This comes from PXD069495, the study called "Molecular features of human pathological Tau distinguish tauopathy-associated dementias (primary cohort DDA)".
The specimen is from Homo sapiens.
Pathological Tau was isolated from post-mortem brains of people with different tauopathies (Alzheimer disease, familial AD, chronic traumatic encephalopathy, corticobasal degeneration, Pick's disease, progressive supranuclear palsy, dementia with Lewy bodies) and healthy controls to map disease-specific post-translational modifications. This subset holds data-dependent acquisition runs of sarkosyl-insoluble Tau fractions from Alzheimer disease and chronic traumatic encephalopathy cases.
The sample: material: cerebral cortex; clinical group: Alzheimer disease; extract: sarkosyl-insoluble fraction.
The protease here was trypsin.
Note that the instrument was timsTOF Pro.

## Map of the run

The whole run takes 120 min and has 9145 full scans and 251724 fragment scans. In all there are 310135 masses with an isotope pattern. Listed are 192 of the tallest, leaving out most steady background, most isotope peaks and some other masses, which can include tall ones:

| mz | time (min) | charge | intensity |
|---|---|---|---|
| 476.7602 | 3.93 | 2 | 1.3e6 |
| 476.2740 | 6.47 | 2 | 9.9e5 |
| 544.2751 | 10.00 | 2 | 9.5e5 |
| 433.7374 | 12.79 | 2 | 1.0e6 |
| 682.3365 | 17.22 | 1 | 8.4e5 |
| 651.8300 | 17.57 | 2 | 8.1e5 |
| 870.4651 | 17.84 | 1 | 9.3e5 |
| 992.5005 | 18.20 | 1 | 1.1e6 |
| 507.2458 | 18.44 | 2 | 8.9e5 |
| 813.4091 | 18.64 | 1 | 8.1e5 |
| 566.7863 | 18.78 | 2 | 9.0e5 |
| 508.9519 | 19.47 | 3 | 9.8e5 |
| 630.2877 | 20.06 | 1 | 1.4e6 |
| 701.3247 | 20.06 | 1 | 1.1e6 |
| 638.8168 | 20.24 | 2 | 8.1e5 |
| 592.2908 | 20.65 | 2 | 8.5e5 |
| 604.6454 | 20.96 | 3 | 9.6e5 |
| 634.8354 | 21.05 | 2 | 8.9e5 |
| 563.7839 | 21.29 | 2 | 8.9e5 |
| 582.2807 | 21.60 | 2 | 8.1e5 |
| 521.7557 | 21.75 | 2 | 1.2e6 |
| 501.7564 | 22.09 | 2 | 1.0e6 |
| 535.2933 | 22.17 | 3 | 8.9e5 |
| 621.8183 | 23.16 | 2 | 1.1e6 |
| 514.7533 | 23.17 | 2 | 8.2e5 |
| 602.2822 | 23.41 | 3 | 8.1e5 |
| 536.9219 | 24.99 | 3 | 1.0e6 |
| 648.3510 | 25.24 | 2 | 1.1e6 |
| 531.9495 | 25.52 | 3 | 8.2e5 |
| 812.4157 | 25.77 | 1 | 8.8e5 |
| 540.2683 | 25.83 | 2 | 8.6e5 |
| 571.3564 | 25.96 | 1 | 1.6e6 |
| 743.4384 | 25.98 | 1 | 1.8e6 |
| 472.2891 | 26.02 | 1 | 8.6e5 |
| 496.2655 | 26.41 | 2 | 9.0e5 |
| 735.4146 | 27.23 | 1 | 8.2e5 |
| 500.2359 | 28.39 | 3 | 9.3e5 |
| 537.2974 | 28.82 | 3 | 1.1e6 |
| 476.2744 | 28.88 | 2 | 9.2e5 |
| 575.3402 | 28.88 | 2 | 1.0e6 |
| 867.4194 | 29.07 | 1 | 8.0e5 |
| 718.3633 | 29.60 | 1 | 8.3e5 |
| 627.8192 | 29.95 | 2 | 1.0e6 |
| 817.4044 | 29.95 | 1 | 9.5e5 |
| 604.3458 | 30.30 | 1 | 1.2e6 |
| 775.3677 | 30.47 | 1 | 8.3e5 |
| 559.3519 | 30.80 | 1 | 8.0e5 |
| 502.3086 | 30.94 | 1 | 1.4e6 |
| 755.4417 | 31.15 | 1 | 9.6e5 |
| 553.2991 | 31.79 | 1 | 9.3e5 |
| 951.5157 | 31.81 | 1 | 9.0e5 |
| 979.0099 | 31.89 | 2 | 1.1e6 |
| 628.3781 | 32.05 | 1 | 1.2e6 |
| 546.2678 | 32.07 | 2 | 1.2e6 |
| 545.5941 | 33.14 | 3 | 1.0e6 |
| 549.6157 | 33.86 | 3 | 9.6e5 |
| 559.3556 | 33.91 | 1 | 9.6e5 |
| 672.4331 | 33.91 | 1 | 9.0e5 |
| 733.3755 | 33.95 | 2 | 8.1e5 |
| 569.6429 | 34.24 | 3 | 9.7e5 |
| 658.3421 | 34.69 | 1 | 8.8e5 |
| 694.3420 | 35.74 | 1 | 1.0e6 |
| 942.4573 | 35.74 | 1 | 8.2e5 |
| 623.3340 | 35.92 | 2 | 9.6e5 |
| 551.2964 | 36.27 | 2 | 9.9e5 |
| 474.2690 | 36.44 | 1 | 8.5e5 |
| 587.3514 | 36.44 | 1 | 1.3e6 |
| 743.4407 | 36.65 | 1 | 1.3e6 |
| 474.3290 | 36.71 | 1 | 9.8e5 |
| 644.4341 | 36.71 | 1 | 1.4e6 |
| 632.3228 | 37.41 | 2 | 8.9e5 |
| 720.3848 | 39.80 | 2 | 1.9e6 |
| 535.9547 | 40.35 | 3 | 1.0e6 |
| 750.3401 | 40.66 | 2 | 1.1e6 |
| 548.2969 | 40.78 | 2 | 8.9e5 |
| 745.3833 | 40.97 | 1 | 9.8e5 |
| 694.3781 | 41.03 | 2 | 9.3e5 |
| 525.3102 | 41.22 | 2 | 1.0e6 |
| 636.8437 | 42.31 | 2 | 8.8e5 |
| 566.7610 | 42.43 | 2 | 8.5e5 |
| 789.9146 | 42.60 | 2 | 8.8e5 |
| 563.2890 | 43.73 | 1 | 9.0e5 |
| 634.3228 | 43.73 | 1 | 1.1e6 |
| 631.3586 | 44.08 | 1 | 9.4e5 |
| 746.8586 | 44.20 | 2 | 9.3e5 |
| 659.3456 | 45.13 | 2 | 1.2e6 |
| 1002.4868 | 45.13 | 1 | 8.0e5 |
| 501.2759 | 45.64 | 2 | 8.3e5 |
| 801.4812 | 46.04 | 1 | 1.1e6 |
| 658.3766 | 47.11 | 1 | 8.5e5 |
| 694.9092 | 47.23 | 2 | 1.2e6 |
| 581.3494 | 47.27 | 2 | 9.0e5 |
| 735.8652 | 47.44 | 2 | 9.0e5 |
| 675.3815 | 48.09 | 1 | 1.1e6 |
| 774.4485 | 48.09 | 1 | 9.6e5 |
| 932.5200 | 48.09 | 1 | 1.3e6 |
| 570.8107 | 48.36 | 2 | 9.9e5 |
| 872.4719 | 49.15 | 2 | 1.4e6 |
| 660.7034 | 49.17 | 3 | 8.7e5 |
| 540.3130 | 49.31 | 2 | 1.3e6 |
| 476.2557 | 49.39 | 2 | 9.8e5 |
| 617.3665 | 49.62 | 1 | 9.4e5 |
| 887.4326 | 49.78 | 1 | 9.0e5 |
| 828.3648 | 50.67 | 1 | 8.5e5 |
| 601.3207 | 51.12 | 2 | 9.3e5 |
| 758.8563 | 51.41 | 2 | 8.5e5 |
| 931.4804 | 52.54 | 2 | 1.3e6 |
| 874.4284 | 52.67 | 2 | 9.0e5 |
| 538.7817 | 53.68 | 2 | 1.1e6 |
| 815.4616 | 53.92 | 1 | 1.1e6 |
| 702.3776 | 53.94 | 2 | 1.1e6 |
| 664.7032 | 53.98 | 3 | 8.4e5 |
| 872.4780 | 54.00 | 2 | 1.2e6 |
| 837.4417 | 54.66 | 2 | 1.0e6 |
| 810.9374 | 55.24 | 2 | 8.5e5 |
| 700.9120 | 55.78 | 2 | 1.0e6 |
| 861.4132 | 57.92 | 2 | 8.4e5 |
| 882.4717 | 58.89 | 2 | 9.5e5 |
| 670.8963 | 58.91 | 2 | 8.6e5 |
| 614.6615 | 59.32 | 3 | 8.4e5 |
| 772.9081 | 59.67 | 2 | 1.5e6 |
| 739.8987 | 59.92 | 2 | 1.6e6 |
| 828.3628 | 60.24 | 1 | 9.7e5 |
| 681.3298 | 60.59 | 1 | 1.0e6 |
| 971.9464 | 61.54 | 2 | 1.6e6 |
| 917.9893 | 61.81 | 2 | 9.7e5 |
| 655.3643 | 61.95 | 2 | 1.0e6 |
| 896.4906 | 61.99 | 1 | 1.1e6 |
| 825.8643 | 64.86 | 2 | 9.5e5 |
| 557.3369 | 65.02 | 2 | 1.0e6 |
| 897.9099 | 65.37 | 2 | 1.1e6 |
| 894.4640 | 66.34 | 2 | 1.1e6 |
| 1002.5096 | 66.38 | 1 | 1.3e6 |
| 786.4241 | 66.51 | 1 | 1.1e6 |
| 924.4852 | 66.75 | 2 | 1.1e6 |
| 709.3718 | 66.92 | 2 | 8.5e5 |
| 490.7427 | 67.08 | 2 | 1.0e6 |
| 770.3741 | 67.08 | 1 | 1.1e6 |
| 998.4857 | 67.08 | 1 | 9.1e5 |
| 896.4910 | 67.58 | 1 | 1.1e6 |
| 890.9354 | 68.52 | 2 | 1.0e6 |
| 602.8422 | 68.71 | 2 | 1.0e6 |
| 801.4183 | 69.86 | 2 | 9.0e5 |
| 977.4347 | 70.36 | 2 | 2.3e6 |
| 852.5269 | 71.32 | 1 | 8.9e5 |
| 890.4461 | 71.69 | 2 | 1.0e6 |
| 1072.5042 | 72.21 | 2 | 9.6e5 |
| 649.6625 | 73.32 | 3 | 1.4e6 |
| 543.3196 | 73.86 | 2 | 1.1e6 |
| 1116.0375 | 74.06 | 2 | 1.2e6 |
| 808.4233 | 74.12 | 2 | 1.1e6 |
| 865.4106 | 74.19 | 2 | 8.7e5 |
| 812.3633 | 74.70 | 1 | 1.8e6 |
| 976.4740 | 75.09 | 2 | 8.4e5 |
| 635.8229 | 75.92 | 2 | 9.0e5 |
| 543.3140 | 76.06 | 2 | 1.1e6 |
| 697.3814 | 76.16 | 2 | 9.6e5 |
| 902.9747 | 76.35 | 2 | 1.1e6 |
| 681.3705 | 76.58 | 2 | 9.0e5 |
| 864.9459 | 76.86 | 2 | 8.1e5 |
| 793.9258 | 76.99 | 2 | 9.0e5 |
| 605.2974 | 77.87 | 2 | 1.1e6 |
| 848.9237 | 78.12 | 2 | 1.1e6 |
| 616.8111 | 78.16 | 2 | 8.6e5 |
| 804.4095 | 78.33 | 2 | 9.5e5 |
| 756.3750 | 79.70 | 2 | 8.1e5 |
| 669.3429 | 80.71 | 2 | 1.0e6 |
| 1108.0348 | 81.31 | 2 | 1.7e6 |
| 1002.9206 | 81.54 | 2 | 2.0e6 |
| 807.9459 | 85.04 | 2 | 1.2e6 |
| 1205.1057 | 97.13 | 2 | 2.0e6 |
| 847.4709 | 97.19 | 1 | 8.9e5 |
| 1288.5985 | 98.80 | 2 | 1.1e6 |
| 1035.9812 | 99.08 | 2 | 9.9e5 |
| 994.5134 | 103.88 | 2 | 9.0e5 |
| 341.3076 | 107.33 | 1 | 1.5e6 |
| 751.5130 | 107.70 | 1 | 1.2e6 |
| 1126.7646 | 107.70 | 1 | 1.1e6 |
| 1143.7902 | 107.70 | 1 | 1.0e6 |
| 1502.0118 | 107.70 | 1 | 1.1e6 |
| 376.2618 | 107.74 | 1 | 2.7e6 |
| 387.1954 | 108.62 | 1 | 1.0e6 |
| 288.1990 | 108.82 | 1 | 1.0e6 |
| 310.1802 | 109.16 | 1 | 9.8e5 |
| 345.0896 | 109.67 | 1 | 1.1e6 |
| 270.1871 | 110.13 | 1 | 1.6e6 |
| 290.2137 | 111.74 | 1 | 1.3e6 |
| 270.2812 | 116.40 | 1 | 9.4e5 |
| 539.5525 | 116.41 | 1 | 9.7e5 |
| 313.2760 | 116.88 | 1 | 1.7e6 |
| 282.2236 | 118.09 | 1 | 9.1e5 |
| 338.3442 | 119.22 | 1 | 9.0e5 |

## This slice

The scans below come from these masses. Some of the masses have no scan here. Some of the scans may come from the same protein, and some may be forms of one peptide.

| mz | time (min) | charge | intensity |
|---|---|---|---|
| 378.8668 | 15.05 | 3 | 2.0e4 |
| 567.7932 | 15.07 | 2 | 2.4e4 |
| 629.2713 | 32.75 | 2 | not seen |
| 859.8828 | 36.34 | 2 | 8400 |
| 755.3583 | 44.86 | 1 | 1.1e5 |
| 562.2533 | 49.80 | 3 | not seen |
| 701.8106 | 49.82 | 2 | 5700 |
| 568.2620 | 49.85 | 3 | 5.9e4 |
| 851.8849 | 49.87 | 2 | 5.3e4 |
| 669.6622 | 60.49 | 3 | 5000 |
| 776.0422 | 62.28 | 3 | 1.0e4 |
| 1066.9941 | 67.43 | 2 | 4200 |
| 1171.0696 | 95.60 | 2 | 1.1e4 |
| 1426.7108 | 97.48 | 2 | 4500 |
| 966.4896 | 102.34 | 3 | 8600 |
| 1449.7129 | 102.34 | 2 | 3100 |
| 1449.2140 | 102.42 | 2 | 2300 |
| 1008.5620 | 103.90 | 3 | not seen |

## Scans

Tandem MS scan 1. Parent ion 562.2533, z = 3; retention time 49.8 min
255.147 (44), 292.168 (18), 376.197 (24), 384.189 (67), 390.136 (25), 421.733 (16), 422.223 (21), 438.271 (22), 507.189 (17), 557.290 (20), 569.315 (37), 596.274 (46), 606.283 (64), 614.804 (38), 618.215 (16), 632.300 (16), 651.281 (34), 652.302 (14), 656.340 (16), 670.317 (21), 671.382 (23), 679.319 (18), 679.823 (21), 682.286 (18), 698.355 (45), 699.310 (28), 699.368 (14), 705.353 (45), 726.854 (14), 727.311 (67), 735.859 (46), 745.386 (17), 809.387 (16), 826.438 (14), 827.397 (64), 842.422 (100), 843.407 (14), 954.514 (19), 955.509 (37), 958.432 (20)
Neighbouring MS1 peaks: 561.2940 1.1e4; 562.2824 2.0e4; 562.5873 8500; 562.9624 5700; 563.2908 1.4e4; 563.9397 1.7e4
Interpreted peaks: 438.271: y3 +YKK; 569.315: y4 +M; 698.355: y5 +E; 827.397: y6 +E; 958.432: y7 +M; 651.281: y10++ +PDM; 384.189: b4; 596.274: b6 +PD; 727.311: b7 +M; 809.387: y6-H2O; 699.310: a7; 390.136: MEE internal
Proposed sequence: NSVT(-18.01)PDMMEEMYKK (0.45); or NS(-18.01)VTPDMMEEMYKK (0.40); or something unlisted (0.15)
Positional isomers that this scan does not fully resolve.

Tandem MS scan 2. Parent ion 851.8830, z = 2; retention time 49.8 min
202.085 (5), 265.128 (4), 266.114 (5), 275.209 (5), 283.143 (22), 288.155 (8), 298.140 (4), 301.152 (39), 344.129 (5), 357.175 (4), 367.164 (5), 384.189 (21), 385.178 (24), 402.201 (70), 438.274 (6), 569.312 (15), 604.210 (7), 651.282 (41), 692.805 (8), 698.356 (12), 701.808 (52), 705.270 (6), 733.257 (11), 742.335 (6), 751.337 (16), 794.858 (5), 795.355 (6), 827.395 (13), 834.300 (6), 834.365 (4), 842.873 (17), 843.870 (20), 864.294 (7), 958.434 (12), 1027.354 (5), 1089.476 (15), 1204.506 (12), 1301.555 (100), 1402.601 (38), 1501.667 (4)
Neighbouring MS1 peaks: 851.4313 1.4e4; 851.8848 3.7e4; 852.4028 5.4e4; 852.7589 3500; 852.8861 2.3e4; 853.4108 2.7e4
Interpreted peaks: 275.209: y2 +KK; 438.274: y3 +Y; 569.312: y4 +M; 698.356: y5 +E; 827.395: y6 +E; 958.434: y7 +M; 1089.476: y8 +M; 1204.506: y9 +D; 1301.555: y10 +P; 651.282: y10++; 1402.601: y11 +T; 701.808: y11++; 1501.667: y12 +V; 751.337: y12++; 794.858: y13++ +S; 202.085: b2 +NS; 301.152: b3 +V; 402.201: b4 +T; 692.805: y11-H2O++; 742.335: y12-H2O++; 283.143: b3-H2O; 384.189: b4-H2O; 385.178: b4-NH3; 842.873: precursor-H2O++; 288.155: SVT internal; 344.129: PDM internal; 604.210: PDMME internal; 733.257: PDMMEE internal; 795.355: y13++ isotope
Proposed sequence: NSVTPDMMEEMYKK (0.99)

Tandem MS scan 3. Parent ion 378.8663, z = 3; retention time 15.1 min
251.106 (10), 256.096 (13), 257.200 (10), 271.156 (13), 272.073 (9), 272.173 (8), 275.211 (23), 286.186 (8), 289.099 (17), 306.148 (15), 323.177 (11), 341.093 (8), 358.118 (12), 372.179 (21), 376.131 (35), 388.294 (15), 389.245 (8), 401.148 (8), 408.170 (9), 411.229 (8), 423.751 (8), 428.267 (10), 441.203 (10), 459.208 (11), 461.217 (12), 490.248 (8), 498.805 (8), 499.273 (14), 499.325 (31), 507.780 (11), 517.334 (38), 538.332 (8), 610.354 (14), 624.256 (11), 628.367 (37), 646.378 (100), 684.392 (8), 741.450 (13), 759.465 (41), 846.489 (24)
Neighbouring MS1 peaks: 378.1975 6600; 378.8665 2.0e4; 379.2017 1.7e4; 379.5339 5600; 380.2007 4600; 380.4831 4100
Interpreted peaks: 275.211: y2 +KK; 388.294: y3 +I; 517.334: y4 +E; 646.378: y5 +E; 759.465: y6 +I; 846.489: y7 +S; 423.751: y7++; 289.099: b2 +NC(+71.04); 376.131: b3 +S; 257.200: y2-H2O; 499.325: y4-H2O; 628.367: y5-H2O; 741.450: y6-H2O; 272.073: b2-NH3; 358.118: b3-H2O; 372.179: IEE internal; 459.208: SIEE internal
Proposed sequence: NC(+71.04)SIEEIKK (0.99)

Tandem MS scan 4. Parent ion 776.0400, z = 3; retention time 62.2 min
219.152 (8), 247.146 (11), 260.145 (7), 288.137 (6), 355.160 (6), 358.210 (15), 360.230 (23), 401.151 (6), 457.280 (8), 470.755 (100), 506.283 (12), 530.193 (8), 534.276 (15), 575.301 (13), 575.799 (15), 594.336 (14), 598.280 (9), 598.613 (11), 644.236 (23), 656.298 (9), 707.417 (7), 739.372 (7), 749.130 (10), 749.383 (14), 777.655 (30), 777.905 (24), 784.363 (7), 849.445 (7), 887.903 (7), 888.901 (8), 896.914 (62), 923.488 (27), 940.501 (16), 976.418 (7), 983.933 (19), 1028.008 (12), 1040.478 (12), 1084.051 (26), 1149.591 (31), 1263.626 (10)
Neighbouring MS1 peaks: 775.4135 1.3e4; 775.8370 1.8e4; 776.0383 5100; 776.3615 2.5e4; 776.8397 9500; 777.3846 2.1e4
Interpreted peaks: 358.210: y3 +NPK; 457.280: y4 +V; 594.336: y5 +H; 707.417: y6 +L; 923.488: y8 +TD; 1149.591: y10 +PE; 575.301: y10++; 1263.626: y11 +N; 896.914: y15++; 983.933: y16++ +C(+71.04); 656.298: y16+++; 1040.478: y17++ +L; 247.146: b2 +FV; 360.230: b3 +L; 534.276: b4 +C(+71.04); 887.903: y15-H2O++; 976.418: b16-NH3++; 219.152: a2; 506.283: a4; 260.145: LC(+71.04)-CO internal; 288.137: LC(+71.04) internal; 401.151: C(+71.04)PE internal; 530.193: PEC(+71.04)E internal; 644.236: PEC(+71.04)EN internal; 575.799: y10++ isotope
Proposed sequence: FVLC(+71.04)PEC(+71.04)ENPETDLHVNPK (0.99)

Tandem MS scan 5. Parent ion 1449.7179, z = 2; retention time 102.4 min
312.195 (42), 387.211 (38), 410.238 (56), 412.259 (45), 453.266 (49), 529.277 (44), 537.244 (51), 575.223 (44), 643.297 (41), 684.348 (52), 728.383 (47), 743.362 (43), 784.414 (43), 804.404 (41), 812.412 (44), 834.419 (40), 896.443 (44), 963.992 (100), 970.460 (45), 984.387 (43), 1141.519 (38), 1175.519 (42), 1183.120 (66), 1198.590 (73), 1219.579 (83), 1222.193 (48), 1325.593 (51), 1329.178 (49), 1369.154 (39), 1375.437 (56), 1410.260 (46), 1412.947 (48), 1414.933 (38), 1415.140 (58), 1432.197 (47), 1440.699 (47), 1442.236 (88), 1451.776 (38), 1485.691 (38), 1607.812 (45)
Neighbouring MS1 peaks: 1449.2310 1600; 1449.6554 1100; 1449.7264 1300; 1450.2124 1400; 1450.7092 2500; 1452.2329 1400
Interpreted peaks: 1607.812: b15-H2O; 804.404: b15-H2O++; 1440.699: precursor-H2O++
Proposed sequence: M(+15.99)GEIEQRPTPGSRLGAPENSGISTLER (0.30); or something unlisted (0.70)

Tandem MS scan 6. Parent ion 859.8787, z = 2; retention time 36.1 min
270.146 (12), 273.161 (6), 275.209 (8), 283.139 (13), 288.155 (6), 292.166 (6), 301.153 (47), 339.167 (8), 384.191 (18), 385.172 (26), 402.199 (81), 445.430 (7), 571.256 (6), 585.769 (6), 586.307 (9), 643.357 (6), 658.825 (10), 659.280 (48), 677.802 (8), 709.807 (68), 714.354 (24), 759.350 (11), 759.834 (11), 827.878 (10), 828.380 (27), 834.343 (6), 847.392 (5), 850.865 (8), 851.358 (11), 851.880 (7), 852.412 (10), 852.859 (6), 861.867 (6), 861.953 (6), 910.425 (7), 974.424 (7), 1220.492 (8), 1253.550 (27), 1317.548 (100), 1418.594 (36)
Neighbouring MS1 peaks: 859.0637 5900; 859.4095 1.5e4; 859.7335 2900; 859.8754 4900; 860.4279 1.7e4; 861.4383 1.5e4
Compared with scan 2, this peptide measures about 15.99 Da heavier. Recurring here: scan 2's b3, b4 and y2. Moved by the same mass, divided by the ion's charge: that scan's y5 to 714.354, y7 to 974.424, y9 to 1220.492, y10 to 1317.548, y10++ to 659.280.
Interpreted peaks: 275.209: y2 +KK; 714.354: y5 +EM(+15.99)Y; 974.424: y7 +ME; 1220.492: y9 +DM; 1317.548: y10 +P; 659.280: y10++; 1418.594: y11 +T; 709.807: y11++; 759.350: y12++ +V; 301.153: b3 +NSV; 402.199: b4 +T; 1253.550: y10-CH4SO; 677.802: y11-CH4SO++; 283.139: b3-H2O; 384.191: b4-H2O; 385.172: b4-NH3; 827.878: precursor-CH4SO++; 850.865: precursor-H2O++; 851.358: precursor-NH3++; 270.146: SVT-H2O internal; 288.155: SVT internal; 292.166: YK internal
Proposed sequence: NSVTPDMMEEM(+15.99)YKK (0.90); or NSVTPDMM(+15.99)EEMYKK (0.10)
Positional isomers that this scan does not fully resolve.

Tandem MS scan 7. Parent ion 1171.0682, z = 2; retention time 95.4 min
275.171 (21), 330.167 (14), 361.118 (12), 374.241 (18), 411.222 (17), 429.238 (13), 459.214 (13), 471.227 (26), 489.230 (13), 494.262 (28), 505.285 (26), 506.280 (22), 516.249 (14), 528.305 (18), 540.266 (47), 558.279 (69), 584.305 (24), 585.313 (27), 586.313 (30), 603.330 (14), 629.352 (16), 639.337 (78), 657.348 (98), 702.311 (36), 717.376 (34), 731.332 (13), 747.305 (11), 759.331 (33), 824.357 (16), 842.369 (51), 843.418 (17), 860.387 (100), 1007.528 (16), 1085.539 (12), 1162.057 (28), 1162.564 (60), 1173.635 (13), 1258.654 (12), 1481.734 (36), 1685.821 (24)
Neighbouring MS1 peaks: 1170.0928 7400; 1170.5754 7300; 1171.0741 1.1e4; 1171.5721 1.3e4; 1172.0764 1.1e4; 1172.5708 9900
Interpreted peaks: 275.171: y3 +AGK; 374.241: y4 +V; 505.285: y5 +M; 1481.734: y14; 516.249: b4; 702.311: b6 +GE; 759.331: b7 +G; 860.387: b8 +T; 584.305: y11-H2O++; 842.369: b8-H2O; 1162.057: precursor-H2O++; 1162.564: precursor-NH3++; 361.118: C(+71.04)GE internal
Proposed sequence: LDIC(+71.04)GEGTPQATGFFEVMVAGK (0.90)
Probable second peptide in the scan: ETVVEVPQVTWEDIGGLEDVK, charge 2, m/z 1171.59; its peaks: 330.167: b3; 558.279: b5; 603.330: y5; 657.348: b6; 717.376: y7

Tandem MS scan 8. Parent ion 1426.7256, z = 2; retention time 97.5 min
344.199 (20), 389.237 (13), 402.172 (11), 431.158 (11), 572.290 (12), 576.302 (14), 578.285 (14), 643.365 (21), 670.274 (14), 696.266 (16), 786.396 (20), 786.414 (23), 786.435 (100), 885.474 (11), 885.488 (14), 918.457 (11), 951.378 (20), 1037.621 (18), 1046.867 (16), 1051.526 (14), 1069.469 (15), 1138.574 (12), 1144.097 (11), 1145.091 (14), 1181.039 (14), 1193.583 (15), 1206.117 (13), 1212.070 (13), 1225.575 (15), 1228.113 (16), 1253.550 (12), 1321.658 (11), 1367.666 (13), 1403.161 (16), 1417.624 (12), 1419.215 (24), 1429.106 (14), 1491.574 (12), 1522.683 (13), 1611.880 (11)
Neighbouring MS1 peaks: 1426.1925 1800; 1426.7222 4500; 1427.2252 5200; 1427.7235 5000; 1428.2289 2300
Interpreted peaks: 576.302: y6; 786.435: y8 +PI; 885.488: y9 +V; 696.266: b6; 951.378: b9-H2O
Proposed sequence: YNTDAMTTAVALNNVQFLVPIDGGVTK (0.60); or something unlisted (0.40)

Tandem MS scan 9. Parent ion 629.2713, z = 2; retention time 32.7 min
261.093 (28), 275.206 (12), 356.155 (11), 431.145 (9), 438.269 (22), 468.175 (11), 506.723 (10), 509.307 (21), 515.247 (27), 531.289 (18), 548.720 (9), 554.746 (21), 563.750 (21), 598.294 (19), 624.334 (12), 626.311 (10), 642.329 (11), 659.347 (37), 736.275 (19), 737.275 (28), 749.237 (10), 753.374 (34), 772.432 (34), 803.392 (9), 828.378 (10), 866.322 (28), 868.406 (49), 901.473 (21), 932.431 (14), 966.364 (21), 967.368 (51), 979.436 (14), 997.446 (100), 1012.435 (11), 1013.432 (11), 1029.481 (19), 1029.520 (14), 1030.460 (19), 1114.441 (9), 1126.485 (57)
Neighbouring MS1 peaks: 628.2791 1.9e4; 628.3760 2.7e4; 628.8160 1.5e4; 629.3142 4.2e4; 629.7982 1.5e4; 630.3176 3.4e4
Interpreted peaks: 275.206: y2 +KK; 438.269: y3 +Y; 509.307: y4 +A; 624.334: y5 +D; 753.374: y6 +E; 868.406: y7 +D; 997.446: y8 +E; 1126.485: y9 +E; 563.750: y9++; 261.093: b2 +ME; 749.237: b6; 979.436: y8-H2O; 554.746: y9-H2O++
Proposed sequence: MEEDEDAYKK (0.99)

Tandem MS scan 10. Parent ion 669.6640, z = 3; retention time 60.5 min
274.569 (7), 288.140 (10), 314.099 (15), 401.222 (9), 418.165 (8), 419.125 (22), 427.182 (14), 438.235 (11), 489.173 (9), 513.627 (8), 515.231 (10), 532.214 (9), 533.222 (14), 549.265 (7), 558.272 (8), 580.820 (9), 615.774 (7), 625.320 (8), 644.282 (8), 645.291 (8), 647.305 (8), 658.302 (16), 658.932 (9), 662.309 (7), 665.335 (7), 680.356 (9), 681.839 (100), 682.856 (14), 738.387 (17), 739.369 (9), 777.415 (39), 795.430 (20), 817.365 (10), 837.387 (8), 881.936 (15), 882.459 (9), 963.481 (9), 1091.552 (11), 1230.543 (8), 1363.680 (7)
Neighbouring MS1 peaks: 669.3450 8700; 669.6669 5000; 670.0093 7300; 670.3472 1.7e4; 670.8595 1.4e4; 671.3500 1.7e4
Interpreted peaks: 438.235: y4; 680.356: y6 +EL; 777.415: y7 +P; 963.481: y9 +DA; 1091.552: y10 +K; 681.839: y12++ +PC(+71.04); 738.387: y13++ +L; 881.936: y15++ +C(+71.04)L; 419.125: b3 +DEC(+71.04); 532.214: b4 +L; 645.291: b5 +L; 1230.543: b10; 615.774: b10++; 401.222: C(+71.04)LL internal; 515.231: PC(+71.04)KD internal
Proposed sequence: DEC(+71.04)LLPC(+71.04)KDAPELGYAK (0.99)

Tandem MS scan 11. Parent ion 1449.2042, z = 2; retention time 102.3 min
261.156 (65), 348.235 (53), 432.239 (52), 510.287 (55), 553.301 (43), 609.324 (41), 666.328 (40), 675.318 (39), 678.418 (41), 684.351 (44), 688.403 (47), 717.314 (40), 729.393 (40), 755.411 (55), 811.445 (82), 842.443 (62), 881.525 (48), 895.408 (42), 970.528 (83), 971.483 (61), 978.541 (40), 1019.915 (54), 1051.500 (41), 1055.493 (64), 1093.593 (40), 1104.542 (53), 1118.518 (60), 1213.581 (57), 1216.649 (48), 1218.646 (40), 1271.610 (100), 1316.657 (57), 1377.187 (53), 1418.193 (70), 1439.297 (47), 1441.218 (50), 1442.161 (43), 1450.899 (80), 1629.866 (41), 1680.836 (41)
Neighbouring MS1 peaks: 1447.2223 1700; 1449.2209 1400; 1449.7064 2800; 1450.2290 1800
Interpreted peaks: 842.443: y7; 971.483: y8 +E; 553.301: b6; 684.351: b7 +M; 1055.493: b11; 1271.610: y24-NH3++; 666.328: b7-H2O
Proposed sequence: GPSPLTMGAQDTLPVAAAFTETVNAYFK (0.60); or something unlisted (0.40)

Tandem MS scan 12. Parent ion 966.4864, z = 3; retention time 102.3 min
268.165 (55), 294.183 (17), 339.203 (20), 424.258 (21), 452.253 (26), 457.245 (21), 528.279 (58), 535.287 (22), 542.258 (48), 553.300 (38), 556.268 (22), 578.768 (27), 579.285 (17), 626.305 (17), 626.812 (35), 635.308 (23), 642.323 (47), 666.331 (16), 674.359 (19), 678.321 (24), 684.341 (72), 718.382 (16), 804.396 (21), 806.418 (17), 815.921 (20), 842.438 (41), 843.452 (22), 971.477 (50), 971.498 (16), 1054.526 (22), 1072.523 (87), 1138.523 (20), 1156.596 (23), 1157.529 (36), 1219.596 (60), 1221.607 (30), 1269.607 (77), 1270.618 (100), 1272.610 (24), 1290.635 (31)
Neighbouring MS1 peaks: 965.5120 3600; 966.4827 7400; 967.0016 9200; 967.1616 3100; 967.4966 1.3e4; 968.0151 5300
Interpreted peaks: 294.183: y2 +FK; 457.245: y3 +Y; 528.279: y4 +A; 642.323: y5 +N; 842.438: y7 +TV; 971.477: y8 +E; 1072.523: y9 +T; 1219.596: y10 +F; 1290.635: y11 +A; 452.253: b5; 553.300: b6 +T; 684.341: b7 +M; 1269.607: b13; 1054.526: y9-H2O; 1272.610: y11-H2O; 806.418: y15-NH3++; 535.287: b6-H2O; 666.331: b7-H2O; 1138.523: b12-H2O; 424.258: a5; 268.165: PVA internal; 339.203: PVAA internal; 1270.618: b13 isotope
Proposed sequence: GPSPLTMGAQDTLPVAAAFTETVNAYFK (0.90)

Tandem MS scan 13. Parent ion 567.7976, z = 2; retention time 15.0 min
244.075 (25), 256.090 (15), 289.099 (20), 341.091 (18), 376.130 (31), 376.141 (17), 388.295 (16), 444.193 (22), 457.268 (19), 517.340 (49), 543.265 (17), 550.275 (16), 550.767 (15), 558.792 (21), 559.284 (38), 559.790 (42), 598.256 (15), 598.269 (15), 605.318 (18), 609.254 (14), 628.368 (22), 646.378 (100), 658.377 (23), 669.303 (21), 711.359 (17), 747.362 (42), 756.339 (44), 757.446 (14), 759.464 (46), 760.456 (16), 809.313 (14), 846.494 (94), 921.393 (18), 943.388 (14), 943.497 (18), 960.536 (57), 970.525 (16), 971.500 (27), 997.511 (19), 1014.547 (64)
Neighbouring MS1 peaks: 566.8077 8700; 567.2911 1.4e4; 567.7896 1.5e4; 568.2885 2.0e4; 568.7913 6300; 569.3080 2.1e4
The same neutral mass as scan 3, at another charge and at about the same time. Recurring here: scan 3's b2, b3, y3, y4, y5, y6 and y7.
Interpreted peaks: 388.295: y3 +IKK; 517.340: y4 +E; 646.378: y5 +E; 759.464: y6 +I; 846.494: y7 +S; 289.099: b2 +NC(+71.04); 376.130: b3 +S; 628.368: y5-H2O; 558.792: precursor-H2O++; 559.284: precursor-NH3++; 559.790: precursor-NH3++ isotope
Proposed sequence: NC(+71.04)SIEEIKK (0.99)

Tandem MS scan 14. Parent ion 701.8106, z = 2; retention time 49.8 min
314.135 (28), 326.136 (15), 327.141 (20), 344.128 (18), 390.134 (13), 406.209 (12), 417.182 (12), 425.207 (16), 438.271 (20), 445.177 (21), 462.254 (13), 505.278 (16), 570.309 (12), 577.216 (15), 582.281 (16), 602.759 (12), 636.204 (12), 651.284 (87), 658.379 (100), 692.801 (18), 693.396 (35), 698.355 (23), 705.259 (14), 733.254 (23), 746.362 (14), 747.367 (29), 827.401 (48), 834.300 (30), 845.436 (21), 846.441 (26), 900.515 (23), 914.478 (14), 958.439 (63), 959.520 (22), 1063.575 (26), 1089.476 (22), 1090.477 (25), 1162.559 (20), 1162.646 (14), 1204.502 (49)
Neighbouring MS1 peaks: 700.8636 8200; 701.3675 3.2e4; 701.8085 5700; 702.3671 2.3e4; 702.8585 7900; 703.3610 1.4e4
Against scan 2, this peptide measures about 300.14 Da lighter. Shared peaks include that scan's y3, y5, y6, y7, y8, y9 and y10++.
Interpreted peaks: 438.271: y3 +YKK; 698.355: y5 +EM; 827.401: y6 +E; 958.439: y7 +M; 1089.476: y8 +M; 1204.502: y9 +D; 602.759: y9++; 651.284: y10++ +P; 314.135: b3 +TPD; 445.177: b4 +M; 705.259: b6 +ME; 834.300: b7 +E; 417.182: a4; 692.801: precursor-H2O++; 344.128: PDM internal; 390.134: MEE internal; 733.254: PDMMEE internal; 1090.477: y8 isotope
Proposed sequence: TPDMMEEMYKK (0.99)

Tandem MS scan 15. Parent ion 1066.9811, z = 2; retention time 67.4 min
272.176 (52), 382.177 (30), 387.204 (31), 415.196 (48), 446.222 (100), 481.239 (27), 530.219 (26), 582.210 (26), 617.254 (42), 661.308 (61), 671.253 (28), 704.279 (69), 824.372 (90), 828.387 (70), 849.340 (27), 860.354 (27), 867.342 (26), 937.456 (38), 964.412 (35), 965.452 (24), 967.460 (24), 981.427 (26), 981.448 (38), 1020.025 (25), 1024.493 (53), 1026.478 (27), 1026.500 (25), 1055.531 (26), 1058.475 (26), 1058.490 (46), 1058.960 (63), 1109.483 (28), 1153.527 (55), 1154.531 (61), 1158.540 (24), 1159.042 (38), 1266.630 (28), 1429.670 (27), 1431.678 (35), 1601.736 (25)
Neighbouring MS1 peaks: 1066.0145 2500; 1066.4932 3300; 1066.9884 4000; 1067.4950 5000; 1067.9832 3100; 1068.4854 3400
Interpreted peaks: 272.176: y2 +PR; 446.222: y3 +C(+71.04); 661.308: y5 +QS; 824.372: y6 +Y; 937.456: y7 +L; 1024.493: y8 +S; 1153.527: y9 +E; 1266.630: y10 +L; 1429.670: y11 +Y; 415.196: b4; 530.219: b5 +D; 617.254: b6 +S; 704.279: b7 +S; 867.342: b8 +Y; 1109.483: b10 +LE; 849.340: b8-H2O; 1058.475: precursor-NH3++; 1154.531: y9 isotope
Proposed sequence: NSNVDSSYLESLYQSC(+71.04)PR (0.99)

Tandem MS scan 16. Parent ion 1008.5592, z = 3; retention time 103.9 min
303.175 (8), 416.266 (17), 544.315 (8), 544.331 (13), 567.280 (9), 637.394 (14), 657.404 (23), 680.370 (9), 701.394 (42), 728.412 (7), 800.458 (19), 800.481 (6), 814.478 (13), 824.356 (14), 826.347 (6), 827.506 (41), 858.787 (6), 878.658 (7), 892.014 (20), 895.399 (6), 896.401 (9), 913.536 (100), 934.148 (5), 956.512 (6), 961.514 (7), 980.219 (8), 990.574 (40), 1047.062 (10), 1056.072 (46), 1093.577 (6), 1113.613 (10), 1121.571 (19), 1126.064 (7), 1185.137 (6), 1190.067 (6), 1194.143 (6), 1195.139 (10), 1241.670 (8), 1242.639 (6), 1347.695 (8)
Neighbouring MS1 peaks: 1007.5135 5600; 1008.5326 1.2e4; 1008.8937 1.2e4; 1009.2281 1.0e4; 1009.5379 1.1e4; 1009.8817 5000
Interpreted peaks: 303.175: y2 +QR; 416.266: y3 +L; 544.315: y4 +Q; 657.404: y5 +L; 827.506: y7 +GI; 990.574: y8 +Y; 892.014: y16++; 1056.072: y19++ +PGC(+71.04); 1194.143: y21++ +YI; 637.394: b6; 800.458: b7 +Y; 913.536: b8 +I; 1241.670: b11 +PGC(+71.04); 1047.062: y19-H2O++; 1185.137: y21-H2O++; 567.280: PPTAEA internal
Proposed sequence: IVPVDIYIPGC(+71.04)PPTAEALLYGILQLQR (0.90)

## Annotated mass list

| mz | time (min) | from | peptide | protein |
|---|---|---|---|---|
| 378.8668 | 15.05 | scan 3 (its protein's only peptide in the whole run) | NC(+71.04)SIEEIKK | CAAP1 (rests on one peptide) |
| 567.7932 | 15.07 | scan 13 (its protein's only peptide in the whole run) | NC(+71.04)SIEEIKK | CAAP1 (rests on one peptide) |
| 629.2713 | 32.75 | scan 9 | MEEDEDAYKK | RPL5 |
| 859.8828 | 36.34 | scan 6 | NSVTPDMMEEM(+15.99)YKK (site uncertain) | RPL5 |
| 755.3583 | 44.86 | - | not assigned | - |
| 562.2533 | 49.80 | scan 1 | NSVT(-18.01)PDMMEEMYKK (site uncertain) | RPL5 |
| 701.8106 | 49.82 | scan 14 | TPDMMEEMYKK | RPL5 |
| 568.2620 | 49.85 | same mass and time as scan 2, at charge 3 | NSVTPDMMEEMYKK | RPL5 |
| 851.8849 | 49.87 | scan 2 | NSVTPDMMEEMYKK | RPL5 |
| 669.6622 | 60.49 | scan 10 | DEC(+71.04)LLPC(+71.04)KDAPELGYAK | NPLOC4 |
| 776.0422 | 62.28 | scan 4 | FVLC(+71.04)PEC(+71.04)ENPETDLHVNPK | EIF5 |
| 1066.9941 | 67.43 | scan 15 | NSNVDSSYLESLYQSC(+71.04)PR | ZC3HAV1 |
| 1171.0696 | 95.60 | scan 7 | LDIC(+71.04)GEGTPQATGFFEVMVAGK | SELENOW |
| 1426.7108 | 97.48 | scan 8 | YNTDAMTTAVALNNVQFLVPIDGGVTK (uncertain) | SGIP1, if the peptide is right |
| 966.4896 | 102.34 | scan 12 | GPSPLTMGAQDTLPVAAAFTETVNAYFK | SGIP1 |
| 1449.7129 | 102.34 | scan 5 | M(+15.99)GEIEQRPTPGSRLGAPENSGISTLER (only a guess) | - |
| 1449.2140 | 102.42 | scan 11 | GPSPLTMGAQDTLPVAAAFTETVNAYFK (uncertain) | SGIP1, if the peptide is right |
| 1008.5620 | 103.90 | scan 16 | IVPVDIYIPGC(+71.04)PPTAEALLYGILQLQR | NDUFS7 |

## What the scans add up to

- Scans 1, 2, 6, 9 and 14: 3 peptides of Large ribosomal subunit protein uL18 (RPL5, P46777). These scans cover residues 212-221 and 229-242 of its 297 residues.